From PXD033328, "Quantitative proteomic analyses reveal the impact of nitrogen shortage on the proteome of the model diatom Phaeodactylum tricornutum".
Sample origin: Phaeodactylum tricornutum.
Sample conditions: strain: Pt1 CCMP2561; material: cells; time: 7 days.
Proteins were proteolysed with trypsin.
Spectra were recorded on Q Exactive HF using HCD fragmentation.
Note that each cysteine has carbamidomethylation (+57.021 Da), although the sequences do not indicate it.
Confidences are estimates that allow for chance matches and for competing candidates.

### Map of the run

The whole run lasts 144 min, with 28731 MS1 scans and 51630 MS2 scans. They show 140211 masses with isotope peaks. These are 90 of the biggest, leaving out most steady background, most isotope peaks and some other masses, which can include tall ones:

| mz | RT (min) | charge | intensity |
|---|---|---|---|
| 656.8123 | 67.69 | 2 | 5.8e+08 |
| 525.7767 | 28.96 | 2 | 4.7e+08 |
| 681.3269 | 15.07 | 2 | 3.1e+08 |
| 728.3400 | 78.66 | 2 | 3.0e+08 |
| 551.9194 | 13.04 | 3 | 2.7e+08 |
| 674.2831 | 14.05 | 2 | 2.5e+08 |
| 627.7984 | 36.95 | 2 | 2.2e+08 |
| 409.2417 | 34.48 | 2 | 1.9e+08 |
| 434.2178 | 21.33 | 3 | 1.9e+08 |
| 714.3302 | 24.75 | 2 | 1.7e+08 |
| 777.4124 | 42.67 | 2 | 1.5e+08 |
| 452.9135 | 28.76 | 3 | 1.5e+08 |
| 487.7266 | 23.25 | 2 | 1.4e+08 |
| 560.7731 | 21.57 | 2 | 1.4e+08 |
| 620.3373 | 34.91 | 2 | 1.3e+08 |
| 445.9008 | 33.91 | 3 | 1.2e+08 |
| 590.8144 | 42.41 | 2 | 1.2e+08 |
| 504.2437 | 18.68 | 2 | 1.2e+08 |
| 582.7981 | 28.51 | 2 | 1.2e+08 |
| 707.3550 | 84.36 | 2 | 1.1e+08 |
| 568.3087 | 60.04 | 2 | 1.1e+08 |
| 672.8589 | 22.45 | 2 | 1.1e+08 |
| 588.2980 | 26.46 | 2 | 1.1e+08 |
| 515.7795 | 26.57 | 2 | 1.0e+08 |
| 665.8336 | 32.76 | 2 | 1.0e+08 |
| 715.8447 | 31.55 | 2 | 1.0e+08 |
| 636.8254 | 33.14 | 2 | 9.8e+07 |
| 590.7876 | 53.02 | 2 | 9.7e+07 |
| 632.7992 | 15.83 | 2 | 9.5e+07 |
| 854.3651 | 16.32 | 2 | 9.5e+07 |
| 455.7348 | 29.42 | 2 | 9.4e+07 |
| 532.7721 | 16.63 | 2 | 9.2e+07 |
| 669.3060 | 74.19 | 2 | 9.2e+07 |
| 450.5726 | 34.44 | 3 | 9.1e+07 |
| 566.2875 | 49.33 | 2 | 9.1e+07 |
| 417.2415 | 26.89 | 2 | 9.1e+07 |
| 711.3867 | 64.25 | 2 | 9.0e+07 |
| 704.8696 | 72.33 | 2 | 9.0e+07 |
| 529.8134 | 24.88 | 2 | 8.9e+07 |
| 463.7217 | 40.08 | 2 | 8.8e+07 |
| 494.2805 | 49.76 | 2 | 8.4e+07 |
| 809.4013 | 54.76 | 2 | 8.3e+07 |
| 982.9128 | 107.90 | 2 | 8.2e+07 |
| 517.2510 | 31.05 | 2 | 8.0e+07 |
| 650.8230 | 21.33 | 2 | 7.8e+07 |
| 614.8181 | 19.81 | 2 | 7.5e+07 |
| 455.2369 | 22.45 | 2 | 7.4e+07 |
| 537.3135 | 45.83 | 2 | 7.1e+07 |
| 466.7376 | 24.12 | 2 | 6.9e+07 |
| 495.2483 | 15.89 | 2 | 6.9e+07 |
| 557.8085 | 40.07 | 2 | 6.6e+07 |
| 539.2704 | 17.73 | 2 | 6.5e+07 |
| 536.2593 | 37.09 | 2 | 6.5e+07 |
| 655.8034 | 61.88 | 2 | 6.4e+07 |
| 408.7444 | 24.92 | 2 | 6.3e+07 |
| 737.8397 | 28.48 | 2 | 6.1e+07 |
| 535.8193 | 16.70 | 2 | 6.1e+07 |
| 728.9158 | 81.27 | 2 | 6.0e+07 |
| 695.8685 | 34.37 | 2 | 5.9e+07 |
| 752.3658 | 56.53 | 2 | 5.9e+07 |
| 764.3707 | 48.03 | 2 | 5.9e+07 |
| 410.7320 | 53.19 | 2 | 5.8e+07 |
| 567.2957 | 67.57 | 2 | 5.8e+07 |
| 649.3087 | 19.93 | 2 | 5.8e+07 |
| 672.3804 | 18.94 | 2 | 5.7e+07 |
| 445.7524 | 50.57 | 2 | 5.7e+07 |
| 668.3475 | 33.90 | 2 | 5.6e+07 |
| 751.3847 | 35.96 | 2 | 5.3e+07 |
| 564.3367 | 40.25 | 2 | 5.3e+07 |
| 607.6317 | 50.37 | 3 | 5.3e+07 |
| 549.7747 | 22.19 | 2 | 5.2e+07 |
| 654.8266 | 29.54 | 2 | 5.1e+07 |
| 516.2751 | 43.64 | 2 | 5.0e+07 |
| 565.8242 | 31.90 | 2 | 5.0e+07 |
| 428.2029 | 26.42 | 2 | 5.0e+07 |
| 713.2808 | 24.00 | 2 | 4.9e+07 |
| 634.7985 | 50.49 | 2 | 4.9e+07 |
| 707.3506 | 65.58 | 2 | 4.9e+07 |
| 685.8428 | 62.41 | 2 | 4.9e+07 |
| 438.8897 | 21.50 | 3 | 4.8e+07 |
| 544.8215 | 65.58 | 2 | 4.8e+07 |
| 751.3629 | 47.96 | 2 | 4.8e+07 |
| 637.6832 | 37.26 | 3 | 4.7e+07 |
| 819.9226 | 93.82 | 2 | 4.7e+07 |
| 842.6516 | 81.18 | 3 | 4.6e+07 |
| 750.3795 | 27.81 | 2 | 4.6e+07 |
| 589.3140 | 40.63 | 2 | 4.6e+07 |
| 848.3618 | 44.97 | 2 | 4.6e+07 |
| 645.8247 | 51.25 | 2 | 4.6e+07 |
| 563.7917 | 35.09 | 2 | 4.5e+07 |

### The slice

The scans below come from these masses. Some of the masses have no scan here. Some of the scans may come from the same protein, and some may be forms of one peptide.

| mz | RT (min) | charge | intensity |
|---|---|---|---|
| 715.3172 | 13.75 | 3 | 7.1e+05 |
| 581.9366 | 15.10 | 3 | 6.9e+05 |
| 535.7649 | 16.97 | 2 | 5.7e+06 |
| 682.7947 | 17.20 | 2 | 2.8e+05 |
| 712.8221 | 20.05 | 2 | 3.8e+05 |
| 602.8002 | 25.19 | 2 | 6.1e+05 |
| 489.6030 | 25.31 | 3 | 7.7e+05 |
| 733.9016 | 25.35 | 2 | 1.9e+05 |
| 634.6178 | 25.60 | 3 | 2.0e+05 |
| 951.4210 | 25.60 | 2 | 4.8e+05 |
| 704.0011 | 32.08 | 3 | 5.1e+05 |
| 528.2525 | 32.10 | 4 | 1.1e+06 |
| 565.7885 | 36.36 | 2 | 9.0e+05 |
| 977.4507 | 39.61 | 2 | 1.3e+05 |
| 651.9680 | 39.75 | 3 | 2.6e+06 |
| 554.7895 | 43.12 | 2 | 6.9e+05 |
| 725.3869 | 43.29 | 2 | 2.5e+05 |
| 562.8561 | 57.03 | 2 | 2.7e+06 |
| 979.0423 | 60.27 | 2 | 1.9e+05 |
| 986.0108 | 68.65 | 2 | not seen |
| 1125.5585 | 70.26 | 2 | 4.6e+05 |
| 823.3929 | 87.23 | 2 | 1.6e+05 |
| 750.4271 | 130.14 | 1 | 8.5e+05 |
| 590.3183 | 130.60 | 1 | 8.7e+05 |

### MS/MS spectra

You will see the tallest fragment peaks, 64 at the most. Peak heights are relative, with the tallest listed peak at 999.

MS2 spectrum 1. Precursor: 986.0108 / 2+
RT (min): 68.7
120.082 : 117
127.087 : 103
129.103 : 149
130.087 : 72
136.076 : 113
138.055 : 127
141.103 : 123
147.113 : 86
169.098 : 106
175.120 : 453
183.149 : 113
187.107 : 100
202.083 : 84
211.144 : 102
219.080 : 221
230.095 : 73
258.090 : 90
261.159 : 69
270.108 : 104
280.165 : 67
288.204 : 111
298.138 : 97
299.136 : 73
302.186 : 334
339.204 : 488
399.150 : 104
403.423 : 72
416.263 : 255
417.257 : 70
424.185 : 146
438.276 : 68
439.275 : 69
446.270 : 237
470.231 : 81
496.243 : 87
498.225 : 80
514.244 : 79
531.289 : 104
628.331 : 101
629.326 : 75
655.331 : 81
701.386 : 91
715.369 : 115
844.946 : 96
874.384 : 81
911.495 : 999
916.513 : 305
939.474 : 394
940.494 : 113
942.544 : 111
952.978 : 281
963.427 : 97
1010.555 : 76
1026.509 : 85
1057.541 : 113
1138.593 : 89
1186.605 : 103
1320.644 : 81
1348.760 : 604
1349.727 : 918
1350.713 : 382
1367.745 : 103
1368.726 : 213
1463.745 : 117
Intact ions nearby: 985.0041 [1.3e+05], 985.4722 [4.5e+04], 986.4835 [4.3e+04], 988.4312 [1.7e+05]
Best hit: GPDEVNLLTDPTVTSVANK isolated at M+1, probability 40%; or something unlisted, probability 60%
Annotated peaks: 127.087 = a2+, 129.103 = y1-H2O+, 130.087 = y1-NH3+, 147.113 = y1+, 261.159 = y2+, 270.108 = b3+, 399.150 = b4+, 498.225 = b5+, 701.386 = y7-NH3+, 916.513 = y9+, 939.474 = b9+

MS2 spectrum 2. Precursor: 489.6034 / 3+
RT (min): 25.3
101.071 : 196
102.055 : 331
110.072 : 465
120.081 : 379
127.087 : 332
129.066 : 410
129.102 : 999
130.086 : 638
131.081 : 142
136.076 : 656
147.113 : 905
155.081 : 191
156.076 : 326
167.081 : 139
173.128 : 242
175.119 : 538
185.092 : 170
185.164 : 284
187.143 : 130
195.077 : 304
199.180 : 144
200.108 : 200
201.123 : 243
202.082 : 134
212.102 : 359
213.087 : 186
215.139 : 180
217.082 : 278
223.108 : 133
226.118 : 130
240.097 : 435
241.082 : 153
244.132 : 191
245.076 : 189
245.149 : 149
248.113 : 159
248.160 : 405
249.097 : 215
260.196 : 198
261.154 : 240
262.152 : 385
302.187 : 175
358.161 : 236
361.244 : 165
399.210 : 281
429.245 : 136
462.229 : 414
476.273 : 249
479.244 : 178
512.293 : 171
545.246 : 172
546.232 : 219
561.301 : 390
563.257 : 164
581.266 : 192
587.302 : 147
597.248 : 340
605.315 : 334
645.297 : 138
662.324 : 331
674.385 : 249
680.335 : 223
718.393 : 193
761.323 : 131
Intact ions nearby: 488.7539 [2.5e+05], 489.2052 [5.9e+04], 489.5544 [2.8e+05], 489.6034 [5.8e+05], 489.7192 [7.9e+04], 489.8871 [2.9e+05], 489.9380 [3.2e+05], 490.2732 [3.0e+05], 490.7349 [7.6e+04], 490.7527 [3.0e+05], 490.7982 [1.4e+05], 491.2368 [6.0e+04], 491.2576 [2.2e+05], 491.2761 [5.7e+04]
Best hit: QHVDTVIIVSNNK, probability 99%
Annotated peaks: 101.071 = a1+, 110.072 = immonium H, 129.102 = y1-H2O+, 130.086 = y1-NH3+, 131.081 = y2++, 147.113 = y1+, 223.108 = y4-NH3++, 244.132 = y2-NH3+, 248.113 = b2-H2O+, 249.097 = b2-NH3+, 261.154 = y2+, 462.229 = y4+, 561.301 = y5+, 563.257 = b5-H2O+, 581.266 = b5+, 662.324 = b6-H2O+, 674.385 = y6+, 680.335 = b6+

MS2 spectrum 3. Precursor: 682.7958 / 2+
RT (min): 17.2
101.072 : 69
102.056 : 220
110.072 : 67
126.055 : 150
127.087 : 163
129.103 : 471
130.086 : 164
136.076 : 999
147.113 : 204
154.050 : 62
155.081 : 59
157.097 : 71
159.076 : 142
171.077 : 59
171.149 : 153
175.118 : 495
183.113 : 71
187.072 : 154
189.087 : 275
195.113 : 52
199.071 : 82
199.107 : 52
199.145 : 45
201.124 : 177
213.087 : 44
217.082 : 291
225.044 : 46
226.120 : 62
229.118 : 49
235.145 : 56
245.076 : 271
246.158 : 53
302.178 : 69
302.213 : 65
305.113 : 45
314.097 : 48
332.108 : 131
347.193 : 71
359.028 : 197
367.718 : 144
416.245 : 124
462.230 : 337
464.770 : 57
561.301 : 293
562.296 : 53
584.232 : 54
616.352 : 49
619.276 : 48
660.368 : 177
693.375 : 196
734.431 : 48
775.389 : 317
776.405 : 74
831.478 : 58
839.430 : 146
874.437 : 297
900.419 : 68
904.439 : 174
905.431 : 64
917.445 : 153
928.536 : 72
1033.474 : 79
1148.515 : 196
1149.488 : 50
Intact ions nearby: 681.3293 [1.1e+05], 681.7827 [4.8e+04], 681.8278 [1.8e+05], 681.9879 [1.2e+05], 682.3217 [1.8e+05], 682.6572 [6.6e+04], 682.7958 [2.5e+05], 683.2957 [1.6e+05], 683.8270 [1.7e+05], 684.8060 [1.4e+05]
Best hit: SEDEEDVVGTER, probability 99%
Annotated peaks: 102.056 = immonium E, 175.118 = y1+, 189.087 = a2+, 199.071 = b2-H2O+, 217.082 = b2+, 314.097 = b3-H2O+, 332.108 = b3+, 462.230 = y4+, 561.301 = y5+, 660.368 = y6+, 775.389 = y7+, 904.439 = y8+, 1033.474 = y9+, 1148.515 = y10+

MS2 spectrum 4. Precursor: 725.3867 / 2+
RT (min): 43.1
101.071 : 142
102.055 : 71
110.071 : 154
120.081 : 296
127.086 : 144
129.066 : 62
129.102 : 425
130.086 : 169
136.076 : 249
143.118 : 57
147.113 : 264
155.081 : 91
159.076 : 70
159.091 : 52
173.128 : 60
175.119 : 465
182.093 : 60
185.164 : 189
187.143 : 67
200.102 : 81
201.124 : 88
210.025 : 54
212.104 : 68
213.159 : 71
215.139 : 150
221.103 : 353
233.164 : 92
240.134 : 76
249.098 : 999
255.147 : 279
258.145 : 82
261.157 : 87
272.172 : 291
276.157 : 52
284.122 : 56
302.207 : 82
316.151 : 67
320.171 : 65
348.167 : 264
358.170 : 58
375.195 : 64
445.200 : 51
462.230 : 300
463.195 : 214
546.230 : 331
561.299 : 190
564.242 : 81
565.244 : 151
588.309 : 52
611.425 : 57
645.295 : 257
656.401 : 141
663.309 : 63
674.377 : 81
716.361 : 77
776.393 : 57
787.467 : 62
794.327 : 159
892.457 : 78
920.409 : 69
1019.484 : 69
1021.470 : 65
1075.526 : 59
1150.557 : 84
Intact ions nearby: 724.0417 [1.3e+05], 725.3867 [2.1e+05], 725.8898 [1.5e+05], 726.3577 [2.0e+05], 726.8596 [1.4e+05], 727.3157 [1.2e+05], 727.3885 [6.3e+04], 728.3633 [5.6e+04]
Against scan 2, this peptide measures about 17.03 Da lighter. Shared peaks include scan 2's y1+, y2+, y4+, y5+ and y6+. Shifted by that mass: scan 2's b5+ to 564.242, b6+ to 663.309.
Best hit: [Gln->pyro-Glu]-QHVDTVIIVSNNK, probability 99%
Annotated peaks: 101.071 = immonium Q, 110.071 = immonium H, 129.102 = y1-H2O+, 130.086 = y1-NH3+, 147.113 = y1+, 173.128 = TV-CO internal, 185.164 = VI-CO internal, 201.124 = TV internal, 213.159 = VI internal, 221.103 = a2+, 249.098 = b2+, 261.157 = y2+, 316.151 = VDT internal, 320.171 = a3+, 348.167 = b3+, 358.170 = y3-NH3+, 375.195 = y3+, 445.200 = y4-NH3+, 462.230 = y4+, 463.195 = b4+, 546.230 = b5-H2O+, 561.299 = y5+, 564.242 = b5+, 645.295 = b6-H2O+, 663.309 = b6+, 674.377 = y6+, 776.393 = b7+, 787.467 = y7+

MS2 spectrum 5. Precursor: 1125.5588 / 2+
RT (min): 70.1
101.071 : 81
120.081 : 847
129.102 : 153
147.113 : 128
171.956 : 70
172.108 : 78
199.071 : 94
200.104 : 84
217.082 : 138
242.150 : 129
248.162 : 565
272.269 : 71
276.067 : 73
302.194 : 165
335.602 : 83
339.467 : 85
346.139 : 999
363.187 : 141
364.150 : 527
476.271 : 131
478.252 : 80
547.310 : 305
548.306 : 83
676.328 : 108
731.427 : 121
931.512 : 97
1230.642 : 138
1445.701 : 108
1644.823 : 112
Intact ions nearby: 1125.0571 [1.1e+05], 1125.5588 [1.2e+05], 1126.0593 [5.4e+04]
Best hit: DTFLQAQSQANDAQALALDTK isolated at M+1, probability 99%
Annotated peaks: 101.071 = immonium Q, 120.081 = immonium F, 129.102 = y1-H2O+, 147.113 = y1+, 172.108 = QA-CO internal, 199.071 = b2-H2O+, 200.104 = QA internal, 217.082 = b2+, 242.150 = LQ internal, 248.162 = y2+, 346.139 = b3-H2O+, 363.187 = y3+, 364.150 = b3+, 476.271 = y4+, 547.310 = y5+, 676.328 = b6+, 731.427 = y7+, 1230.642 = y12+, 1644.823 = y16+

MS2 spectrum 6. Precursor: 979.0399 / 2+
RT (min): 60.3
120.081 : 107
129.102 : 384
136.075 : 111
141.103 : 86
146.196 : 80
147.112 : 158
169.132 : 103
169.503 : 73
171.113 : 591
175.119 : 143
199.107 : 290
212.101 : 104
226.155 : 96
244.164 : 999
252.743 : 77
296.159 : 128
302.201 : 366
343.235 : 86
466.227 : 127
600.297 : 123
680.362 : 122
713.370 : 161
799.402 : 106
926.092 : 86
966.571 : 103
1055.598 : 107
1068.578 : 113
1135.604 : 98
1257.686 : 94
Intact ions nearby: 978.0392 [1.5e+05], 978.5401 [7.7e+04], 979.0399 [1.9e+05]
Best hit: TPPTSTLTTPASSSGLIVPK isolated at M+2, probability 90%
Annotated peaks: 129.102 = y1-H2O+, 147.112 = y1+, 171.113 = a2+, 199.107 = b2+, 226.155 = y2-H2O+, 244.164 = y2+, 296.159 = b3+, 343.235 = y3+, 466.227 = b5-H2O+, 680.362 = b7-H2O+, 1055.598 = y11+, 1257.686 = y13+

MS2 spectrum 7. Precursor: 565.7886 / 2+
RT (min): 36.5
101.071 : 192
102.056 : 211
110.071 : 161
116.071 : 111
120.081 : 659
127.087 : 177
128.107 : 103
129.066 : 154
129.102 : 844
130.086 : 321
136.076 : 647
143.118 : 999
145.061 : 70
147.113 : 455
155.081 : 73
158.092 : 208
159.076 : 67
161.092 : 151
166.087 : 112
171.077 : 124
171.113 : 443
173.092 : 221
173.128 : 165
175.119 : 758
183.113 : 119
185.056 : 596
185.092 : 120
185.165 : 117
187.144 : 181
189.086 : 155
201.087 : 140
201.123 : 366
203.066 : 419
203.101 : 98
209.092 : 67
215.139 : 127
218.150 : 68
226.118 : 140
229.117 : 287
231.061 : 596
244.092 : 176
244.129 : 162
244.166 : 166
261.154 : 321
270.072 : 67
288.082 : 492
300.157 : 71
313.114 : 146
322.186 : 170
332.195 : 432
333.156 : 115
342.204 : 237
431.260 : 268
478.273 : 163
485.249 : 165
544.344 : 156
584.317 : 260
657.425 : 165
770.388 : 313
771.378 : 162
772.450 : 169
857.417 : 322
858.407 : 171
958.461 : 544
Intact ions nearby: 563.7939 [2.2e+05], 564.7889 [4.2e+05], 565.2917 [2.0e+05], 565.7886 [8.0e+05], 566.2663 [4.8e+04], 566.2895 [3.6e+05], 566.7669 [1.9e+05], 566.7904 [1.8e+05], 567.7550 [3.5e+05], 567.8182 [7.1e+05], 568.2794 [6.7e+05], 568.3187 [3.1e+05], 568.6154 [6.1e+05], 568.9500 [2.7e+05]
Best hit: DDGADLLVANK, probability 99%
Annotated peaks: 129.102 = y1-H2O+, 130.086 = y1-NH3+, 147.113 = y1+, 203.066 = a2+, 231.061 = b2+, 244.092 = DGA internal, 244.129 = y2-NH3+, 261.154 = y2+, 270.072 = b3-H2O+, 288.082 = b3+, 300.157 = ADL internal, 332.195 = y3+, 342.204 = DLL internal, 431.260 = y4+, 544.344 = y5+, 657.425 = y6+, 772.450 = y7+

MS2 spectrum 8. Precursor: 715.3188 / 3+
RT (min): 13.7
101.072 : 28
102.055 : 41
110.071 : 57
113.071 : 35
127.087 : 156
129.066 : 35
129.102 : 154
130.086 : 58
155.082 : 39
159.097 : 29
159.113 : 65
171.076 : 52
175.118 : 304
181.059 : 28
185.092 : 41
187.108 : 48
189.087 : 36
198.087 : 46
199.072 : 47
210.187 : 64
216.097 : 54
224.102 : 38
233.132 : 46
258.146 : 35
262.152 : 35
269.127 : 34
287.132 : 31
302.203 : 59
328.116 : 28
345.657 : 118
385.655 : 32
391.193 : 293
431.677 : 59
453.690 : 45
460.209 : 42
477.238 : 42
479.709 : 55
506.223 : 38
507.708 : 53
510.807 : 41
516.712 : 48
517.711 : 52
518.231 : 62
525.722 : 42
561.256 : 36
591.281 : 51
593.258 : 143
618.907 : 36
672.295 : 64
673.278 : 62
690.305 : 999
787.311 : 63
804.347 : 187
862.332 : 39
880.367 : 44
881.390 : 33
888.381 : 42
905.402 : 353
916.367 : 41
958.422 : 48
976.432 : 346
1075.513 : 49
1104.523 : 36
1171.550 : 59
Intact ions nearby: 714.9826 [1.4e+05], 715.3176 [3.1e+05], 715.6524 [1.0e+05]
Best hit: GPPHEGM[Oxidation]GTTSVATNPSDSER isolated at M+1, probability 99%
Annotated peaks: 102.055 = immonium E, 110.071 = immonium H, 127.087 = a2+, 155.082 = b2+, 159.113 = SV-CO internal, 171.076 = TS-H2O internal, 175.118 = y1+, 185.092 = PS internal, 187.108 = SV internal, 189.087 = TS internal, 198.087 = TN-H2O internal, 216.097 = TN internal, 258.146 = SVA internal, 287.132 = y2-NH3+, 345.657 = y6++, 391.193 = y3+, 431.677 = b9-H2O++, 479.709 = y9-H2O++, 506.223 = y4+, 518.231 = b5+, 525.722 = b11-H2O++, 593.258 = y5+, 672.295 = y6-H2O+, 673.278 = y6-NH3+, 690.305 = y6+, 787.311 = y7-NH3+, 804.347 = y7+, 880.367 = b9+, 888.381 = y8-NH3+, 905.402 = y8+, 958.422 = y9-H2O+, 976.432 = y9+, 1075.513 = y10+

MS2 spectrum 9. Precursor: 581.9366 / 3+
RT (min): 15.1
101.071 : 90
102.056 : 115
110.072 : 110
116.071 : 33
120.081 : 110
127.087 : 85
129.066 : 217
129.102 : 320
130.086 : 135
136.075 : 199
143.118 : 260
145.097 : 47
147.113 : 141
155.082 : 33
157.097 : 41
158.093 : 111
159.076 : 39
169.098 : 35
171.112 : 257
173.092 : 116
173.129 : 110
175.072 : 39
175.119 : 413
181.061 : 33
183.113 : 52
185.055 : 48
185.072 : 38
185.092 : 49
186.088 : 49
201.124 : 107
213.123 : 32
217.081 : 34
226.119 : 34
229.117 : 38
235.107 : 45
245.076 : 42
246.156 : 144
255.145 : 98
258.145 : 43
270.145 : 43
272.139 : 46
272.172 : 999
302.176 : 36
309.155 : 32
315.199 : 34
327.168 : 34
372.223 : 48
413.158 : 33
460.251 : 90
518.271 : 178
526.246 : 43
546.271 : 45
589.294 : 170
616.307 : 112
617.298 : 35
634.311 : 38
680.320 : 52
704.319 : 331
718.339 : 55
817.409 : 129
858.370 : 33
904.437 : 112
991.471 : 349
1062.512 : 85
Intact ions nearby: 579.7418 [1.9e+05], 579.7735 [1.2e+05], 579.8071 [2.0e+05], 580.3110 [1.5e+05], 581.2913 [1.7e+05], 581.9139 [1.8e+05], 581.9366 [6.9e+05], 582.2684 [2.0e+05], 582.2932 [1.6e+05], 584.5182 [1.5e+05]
Best hit: AGM[Oxidation]HIATVNDTETDPR, probability 90%
Annotated peaks: 101.071 = a2+, 102.056 = immonium E, 110.072 = immonium H, 129.066 = b2+, 158.093 = y1-NH3+, 175.119 = y1+, 255.145 = y2-NH3+, 272.172 = y2+, 413.158 = b4+, 526.246 = b5+, 617.298 = y5+, 680.320 = b7-H2O+, 718.339 = y6+

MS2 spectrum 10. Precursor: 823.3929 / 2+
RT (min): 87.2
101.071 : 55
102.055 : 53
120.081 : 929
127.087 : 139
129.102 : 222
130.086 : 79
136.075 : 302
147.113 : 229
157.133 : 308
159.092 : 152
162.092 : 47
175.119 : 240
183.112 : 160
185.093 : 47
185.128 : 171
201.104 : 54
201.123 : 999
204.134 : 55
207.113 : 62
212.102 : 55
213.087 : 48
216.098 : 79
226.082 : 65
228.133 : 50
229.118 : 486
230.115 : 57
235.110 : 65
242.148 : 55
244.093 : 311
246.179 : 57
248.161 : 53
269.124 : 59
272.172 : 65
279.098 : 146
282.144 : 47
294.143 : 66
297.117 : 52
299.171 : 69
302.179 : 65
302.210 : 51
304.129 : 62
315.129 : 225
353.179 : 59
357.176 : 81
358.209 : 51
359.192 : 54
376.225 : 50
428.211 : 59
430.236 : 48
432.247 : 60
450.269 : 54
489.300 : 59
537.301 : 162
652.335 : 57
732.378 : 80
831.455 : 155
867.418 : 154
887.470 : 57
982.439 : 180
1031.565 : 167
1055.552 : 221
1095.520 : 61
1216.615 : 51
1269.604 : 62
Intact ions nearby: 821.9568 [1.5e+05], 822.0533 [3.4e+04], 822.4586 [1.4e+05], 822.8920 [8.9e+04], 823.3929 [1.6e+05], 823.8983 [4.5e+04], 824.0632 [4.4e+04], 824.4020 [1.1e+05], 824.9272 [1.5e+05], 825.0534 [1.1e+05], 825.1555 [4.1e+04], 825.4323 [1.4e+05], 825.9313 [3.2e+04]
Best hit: DIFSSLDTNDSGFVK isolated at M+1, probability 99%
Annotated peaks: 120.081 = immonium F, 129.102 = y1-H2O+, 130.086 = y1-NH3+, 147.113 = y1+, 201.123 = a2+, 216.098 = TN internal, 229.118 = b2+, 246.179 = y2+, 376.225 = y3-NH3+, 450.269 = y4+, 537.301 = y5+, 652.335 = y6+, 867.418 = y8+, 982.439 = y9+, 1095.520 = y10+, 1269.604 = y12+

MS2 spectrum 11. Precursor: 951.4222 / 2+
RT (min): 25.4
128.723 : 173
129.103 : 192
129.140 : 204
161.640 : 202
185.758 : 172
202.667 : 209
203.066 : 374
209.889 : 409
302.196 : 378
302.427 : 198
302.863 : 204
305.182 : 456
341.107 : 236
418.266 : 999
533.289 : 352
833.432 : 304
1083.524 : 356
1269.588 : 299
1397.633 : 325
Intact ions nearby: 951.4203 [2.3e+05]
Best hit: SDSSQGAGESYSNVDIGTK, probability 90%
Annotated peaks: 129.103 = y1-H2O+, 203.066 = b2+, 305.182 = y3+, 418.266 = y4+, 533.289 = y5+, 833.432 = y8+, 1083.524 = y10+, 1269.588 = y12+, 1397.633 = y14+

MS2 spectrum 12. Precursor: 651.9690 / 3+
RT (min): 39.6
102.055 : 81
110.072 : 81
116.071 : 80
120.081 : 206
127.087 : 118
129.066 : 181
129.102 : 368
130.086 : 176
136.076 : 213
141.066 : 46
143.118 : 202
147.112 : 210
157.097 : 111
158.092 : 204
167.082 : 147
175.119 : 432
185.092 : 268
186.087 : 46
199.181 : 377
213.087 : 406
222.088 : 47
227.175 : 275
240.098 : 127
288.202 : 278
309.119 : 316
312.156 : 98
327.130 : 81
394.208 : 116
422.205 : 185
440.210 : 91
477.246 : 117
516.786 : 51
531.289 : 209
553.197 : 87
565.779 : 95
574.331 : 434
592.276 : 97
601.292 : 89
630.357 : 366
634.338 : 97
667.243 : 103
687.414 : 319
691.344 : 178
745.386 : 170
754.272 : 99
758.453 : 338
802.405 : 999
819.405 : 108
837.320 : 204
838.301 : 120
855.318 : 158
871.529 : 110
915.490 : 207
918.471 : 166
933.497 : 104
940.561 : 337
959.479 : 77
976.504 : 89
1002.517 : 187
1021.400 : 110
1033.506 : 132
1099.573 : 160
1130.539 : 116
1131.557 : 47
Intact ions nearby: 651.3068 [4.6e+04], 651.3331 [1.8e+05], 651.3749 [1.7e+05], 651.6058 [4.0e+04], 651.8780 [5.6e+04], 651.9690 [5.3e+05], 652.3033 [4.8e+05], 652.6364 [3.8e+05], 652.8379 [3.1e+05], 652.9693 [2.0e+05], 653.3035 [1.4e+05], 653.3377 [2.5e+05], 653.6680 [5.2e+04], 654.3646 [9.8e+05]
Best hit: NADDHNSTPSIGDVNELR, probability 99%
Annotated peaks: 102.055 = immonium E, 110.072 = immonium H, 158.092 = a2+, 175.119 = y1+, 186.087 = b2+, 288.202 = y2+, 531.289 = y4+, 553.197 = b5+, 630.357 = y5+, 667.243 = b6+, 745.386 = y6+, 754.272 = b7+, 802.405 = y7+, 837.320 = b8-H2O+, 838.301 = b8-NH3+, 855.318 = b8+, 915.490 = y8+, 1002.517 = y9+, 1021.400 = b10-H2O+, 1099.573 = y10+
Likely interfering peptide: AVPDVQVDCGLK (2+, m/z 650.83): 147.112 = y1+, 477.246 = y4+, 592.276 = y5+, 691.344 = y6+, 819.405 = y7+, 918.471 = y8+

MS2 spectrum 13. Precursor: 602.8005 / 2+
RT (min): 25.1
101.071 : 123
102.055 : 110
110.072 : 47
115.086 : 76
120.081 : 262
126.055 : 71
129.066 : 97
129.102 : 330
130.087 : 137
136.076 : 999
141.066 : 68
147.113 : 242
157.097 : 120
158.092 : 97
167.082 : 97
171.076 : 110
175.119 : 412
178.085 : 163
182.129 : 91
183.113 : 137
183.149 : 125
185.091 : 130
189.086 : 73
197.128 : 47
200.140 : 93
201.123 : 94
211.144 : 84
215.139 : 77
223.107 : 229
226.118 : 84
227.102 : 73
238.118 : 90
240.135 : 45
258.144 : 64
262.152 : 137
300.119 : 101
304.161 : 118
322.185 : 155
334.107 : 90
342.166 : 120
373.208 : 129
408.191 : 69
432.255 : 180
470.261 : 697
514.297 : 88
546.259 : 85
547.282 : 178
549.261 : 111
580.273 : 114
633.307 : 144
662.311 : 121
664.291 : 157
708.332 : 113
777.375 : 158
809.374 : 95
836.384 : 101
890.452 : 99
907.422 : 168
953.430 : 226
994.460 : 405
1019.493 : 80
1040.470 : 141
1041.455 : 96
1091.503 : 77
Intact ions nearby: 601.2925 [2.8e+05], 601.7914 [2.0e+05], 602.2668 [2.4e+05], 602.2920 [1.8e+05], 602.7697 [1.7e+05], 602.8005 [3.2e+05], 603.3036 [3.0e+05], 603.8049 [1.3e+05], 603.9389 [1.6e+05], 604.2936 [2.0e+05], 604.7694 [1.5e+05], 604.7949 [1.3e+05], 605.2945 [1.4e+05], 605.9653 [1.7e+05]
Best hit: LPSAQQEEFR, probability 99%
Annotated peaks: 101.071 = immonium Q, 102.055 = immonium E, 120.081 = immonium F, 158.092 = y1-NH3+, 175.119 = y1+, 183.149 = a2+, 211.144 = b2+, 322.185 = y2+, 546.259 = y9++, 580.273 = y4+, 708.332 = y5+, 836.384 = y6+, 907.422 = y7+, 994.460 = y8+, 1091.503 = y9+
Likely interfering peptide: YSGSFDDAVSR (2+, m/z 602.27): 262.152 = y2+, 432.255 = y4+, 547.282 = y5+, 662.311 = y6+, 809.374 = y7+, 953.430 = y9+, 1040.470 = y10+

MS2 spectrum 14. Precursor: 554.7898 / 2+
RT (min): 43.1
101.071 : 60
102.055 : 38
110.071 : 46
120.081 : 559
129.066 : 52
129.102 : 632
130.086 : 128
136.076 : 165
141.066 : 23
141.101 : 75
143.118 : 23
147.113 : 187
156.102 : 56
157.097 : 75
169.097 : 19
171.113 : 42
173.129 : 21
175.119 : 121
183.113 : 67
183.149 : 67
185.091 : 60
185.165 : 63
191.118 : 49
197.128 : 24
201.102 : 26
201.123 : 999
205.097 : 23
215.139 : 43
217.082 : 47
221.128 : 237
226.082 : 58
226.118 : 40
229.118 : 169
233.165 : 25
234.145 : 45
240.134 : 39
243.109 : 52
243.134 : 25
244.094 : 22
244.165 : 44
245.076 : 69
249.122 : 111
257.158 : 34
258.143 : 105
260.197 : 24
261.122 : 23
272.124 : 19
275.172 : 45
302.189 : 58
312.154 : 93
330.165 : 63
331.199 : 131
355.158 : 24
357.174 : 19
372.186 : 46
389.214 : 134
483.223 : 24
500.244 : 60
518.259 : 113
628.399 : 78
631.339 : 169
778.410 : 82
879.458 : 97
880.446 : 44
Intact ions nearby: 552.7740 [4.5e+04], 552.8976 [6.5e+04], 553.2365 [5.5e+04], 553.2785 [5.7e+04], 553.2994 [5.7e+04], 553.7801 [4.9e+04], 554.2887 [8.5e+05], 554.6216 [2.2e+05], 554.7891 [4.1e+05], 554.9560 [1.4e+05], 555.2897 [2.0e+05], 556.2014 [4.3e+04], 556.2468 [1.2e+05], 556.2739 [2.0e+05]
Best hit: DITFIENQK isolated at M+1, probability 90%
Annotated peaks: 101.071 = immonium Q, 102.055 = immonium E, 120.081 = immonium F, 129.102 = y1-H2O+, 130.086 = y1-NH3+, 147.113 = y1+, 197.128 = IT-H2O internal, 201.123 = a2+, 215.139 = IT internal, 221.128 = TF-CO internal, 226.082 = EN-H2O internal, 229.118 = b2+, 243.109 = NQ internal, 243.134 = IE internal, 244.094 = EN internal, 249.122 = TF internal, 258.143 = y2-NH3+, 275.172 = y2+, 312.154 = b3-H2O+, 330.165 = b3+, 357.174 = IEN internal, 372.186 = y3-NH3+, 389.214 = y3+, 500.244 = y4-H2O+, 518.259 = y4+, 631.339 = y5+, 778.410 = y6+, 879.458 = y7+

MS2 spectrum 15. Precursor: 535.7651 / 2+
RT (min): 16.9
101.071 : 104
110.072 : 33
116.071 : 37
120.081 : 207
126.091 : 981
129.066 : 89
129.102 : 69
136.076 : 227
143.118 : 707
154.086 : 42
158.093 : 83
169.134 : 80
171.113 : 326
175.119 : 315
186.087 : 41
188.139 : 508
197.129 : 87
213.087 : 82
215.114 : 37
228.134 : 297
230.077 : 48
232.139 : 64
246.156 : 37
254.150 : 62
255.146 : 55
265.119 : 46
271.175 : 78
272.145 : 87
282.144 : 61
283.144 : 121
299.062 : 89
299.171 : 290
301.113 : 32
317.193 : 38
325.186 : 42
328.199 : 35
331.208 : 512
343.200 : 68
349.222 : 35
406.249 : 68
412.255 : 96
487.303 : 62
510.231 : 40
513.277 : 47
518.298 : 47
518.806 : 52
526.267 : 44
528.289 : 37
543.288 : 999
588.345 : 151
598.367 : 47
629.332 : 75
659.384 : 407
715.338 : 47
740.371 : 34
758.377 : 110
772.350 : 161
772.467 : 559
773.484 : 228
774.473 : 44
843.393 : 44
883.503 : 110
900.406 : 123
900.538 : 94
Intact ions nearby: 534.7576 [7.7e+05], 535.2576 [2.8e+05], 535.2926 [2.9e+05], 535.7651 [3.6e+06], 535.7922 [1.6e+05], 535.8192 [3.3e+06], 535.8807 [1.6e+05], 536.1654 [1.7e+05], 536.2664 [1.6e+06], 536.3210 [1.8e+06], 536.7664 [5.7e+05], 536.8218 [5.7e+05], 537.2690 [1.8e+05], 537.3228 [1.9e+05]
Best hit: GLGAGGDPDVGR, probability 99%
Annotated peaks: 101.071 = GA-CO internal, 129.066 = GA internal, 143.118 = a2+, 158.093 = y1-NH3+, 171.113 = b2+, 175.119 = y1+, 186.087 = GAG internal, 213.087 = DP internal, 215.114 = y2-NH3+, 228.134 = b3+, 230.077 = GGD internal, 232.139 = y2+, 271.175 = a4+, 299.171 = b4+, 301.113 = AGGD internal, 331.208 = y3+, 510.231 = b7-H2O+, 543.288 = y5+, 715.338 = y7+, 843.393 = y9+

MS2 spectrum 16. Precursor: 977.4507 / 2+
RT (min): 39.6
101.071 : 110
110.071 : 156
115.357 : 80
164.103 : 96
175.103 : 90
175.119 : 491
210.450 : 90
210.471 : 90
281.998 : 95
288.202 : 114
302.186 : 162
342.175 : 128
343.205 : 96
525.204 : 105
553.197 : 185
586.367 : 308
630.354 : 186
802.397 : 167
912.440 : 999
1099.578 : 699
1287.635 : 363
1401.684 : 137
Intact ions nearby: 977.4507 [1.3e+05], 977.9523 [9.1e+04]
The same neutral mass as scan 12, at another charge and at about the same time. Shared peaks include scan 12's b5+, y1+, y2+, y5+, y7+ and y10+.
Best hit: NADDHNSTPSIGDVNELR, probability 90%
Annotated peaks: 110.071 = immonium H, 175.119 = y1+, 288.202 = y2+, 525.204 = a5+, 553.197 = b5+, 630.354 = y5+, 802.397 = y7+, 1099.578 = y10+, 1287.635 = y12+, 1401.684 = y13+

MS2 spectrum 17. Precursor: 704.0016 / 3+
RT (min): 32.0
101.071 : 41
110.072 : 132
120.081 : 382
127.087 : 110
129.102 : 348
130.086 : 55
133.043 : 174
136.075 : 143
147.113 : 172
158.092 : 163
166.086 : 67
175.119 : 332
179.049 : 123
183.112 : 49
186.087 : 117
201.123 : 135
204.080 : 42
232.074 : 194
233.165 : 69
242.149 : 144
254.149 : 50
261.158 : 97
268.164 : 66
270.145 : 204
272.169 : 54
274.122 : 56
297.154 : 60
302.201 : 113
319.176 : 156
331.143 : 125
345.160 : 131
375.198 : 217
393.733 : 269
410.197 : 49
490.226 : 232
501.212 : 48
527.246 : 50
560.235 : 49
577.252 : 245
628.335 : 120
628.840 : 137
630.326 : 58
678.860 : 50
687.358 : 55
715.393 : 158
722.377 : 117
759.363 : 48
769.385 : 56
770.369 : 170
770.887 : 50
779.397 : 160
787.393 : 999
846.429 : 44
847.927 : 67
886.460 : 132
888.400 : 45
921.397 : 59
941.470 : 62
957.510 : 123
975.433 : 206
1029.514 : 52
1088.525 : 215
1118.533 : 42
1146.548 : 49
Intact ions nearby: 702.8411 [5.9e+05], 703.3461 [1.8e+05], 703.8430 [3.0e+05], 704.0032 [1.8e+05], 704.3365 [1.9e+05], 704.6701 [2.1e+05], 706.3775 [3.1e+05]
Best hit: NADDHNSTPSIGDVNELRR, probability 90%
Annotated peaks: 110.072 = immonium H, 158.092 = a2+, 175.119 = y1+, 186.087 = b2+, 393.733 = y6++, 628.335 = y11++, 628.840 = y11++ iso1, 678.860 = y12++, 722.377 = y13++, 770.887 = y14-NH3++, 779.397 = y14++, 847.927 = y15++, 941.470 = y8-NH3+

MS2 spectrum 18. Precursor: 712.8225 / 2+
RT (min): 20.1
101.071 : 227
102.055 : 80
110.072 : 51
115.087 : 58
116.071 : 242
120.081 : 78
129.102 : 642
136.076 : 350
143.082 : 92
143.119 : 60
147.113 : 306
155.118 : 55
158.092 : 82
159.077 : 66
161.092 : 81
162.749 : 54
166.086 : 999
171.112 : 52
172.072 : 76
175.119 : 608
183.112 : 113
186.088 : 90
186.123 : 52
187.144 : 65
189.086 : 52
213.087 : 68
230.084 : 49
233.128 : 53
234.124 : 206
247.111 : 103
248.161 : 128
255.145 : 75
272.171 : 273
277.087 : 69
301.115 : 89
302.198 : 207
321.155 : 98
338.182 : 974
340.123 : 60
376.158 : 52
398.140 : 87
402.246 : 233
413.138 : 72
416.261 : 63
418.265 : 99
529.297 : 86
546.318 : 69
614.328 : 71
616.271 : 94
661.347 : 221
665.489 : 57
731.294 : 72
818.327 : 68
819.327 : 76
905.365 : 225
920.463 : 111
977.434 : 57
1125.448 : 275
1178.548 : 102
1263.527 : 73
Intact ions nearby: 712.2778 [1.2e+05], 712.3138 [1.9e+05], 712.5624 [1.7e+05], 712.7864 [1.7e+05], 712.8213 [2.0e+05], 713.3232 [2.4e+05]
Best hit: VM[Oxidation]EECVDQGLTK, probability 90%
Annotated peaks: 101.071 = immonium Q, 102.055 = immonium E, 129.102 = y1-H2O+, 147.113 = y1+, 183.112 = b2-CH4SO+, 247.111 = b2+, 248.161 = y2+, 376.158 = b3+, 418.265 = y4+, 529.297 = y5-NH3+, 546.318 = y5+, 661.347 = y6+, 920.463 = y8+, 1178.548 = y10+

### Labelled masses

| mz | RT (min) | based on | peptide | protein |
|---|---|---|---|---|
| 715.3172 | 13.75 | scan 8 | GPPHEGM[Oxidation]GTTSVATNPSDSER isolated at M+1 | Uncharacterized protein (B7G4G9) |
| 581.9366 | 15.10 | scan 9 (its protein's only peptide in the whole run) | AGM[Oxidation]HIATVNDTETDPR | Uncharacterized protein (A0A8J9S9I3) (rests on one peptide) |
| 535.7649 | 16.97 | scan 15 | GLGAGGDPDVGR | Plastid division protein FtsZ (B7G6W8) |
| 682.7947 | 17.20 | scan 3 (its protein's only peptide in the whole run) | SEDEEDVVGTER | Uncharacterized protein (A0A8J9X7V0) (rests on one peptide) |
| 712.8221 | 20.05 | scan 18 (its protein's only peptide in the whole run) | VM[Oxidation]EECVDQGLTK | NADP-dependent oxidoreductase domain-containing protein (B7GEB0) (rests on one peptide) |
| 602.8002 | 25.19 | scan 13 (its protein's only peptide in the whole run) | LPSAQQEEFR | Calmodulin (A0A8J9X3A0) (rests on one peptide) |
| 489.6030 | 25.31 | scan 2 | QHVDTVIIVSNNK | Plastid division protein FtsZ (B7G6W8) |
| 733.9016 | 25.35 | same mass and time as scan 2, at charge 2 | QHVDTVIIVSNNK | Plastid division protein FtsZ (B7G6W8) |
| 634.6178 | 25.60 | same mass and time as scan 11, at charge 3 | SDSSQGAGESYSNVDIGTK | Uncharacterized protein (B7G4G9) |
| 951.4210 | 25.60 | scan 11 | SDSSQGAGESYSNVDIGTK | Uncharacterized protein (B7G4G9) |
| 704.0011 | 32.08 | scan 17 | NADDHNSTPSIGDVNELRR | EH domain-containing protein (B7FRA9) |
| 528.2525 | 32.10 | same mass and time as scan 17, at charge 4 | NADDHNSTPSIGDVNELRR | EH domain-containing protein (B7FRA9) |
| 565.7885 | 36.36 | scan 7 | DDGADLLVANK | Uncharacterized protein (B7G4G9) |
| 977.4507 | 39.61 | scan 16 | NADDHNSTPSIGDVNELR | EH domain-containing protein (B7FRA9) |
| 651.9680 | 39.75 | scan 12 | NADDHNSTPSIGDVNELR | EH domain-containing protein (B7FRA9) |
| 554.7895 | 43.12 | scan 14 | DITFIENQK isolated at M+1 | - |
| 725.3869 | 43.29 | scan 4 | [Gln->pyro-Glu]-QHVDTVIIVSNNK | Plastid division protein FtsZ (B7G6W8) |
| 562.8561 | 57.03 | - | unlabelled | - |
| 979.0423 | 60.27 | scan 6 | TPPTSTLTTPASSSGLIVPK isolated at M+2 | Uncharacterized protein (B7G4G9) |
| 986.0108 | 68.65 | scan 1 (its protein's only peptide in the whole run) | GPDEVNLLTDPTVTSVANK isolated at M+1 (only a guess) | NADP-dependent oxidoreductase domain-containing protein (B7GEB0), if the peptide is right (rests on one peptide) |
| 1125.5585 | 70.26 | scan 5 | DTFLQAQSQANDAQALALDTK isolated at M+1 | EH domain-containing protein (B7FRA9) |
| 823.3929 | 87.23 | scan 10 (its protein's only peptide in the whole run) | DIFSSLDTNDSGFVK isolated at M+1 | Calmodulin (A0A8J9X3A0) (rests on one peptide) |
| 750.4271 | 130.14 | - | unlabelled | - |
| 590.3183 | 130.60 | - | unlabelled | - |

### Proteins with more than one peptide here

- Scans 2, 4 and 15: 2 peptides of Plastid division protein FtsZ (PHATRDRAFT_48370, B7G6W8). These scans cover residues 163-174 and 251-263 of its 429 residues.
- Scans 5, 12, 16 and 17: 3 peptides of EH domain-containing protein (PHATRDRAFT_42442, B7FRA9). These scans cover residues 771-789 and 866-886 of its 980 residues.
- Scans 6, 7, 8 and 11: 4 peptides of Uncharacterized protein (PHATRDRAFT_47665, B7G4G9). These scans cover residues 86-106, 111-140 and 312-331 of its 402 residues.
- Scans 10 and 13: 2 peptides of Calmodulin (PTTT1_LOCUS18995, A0A8J9X3A0). These scans cover residues 6-15 and 88-102 of its 149 residues.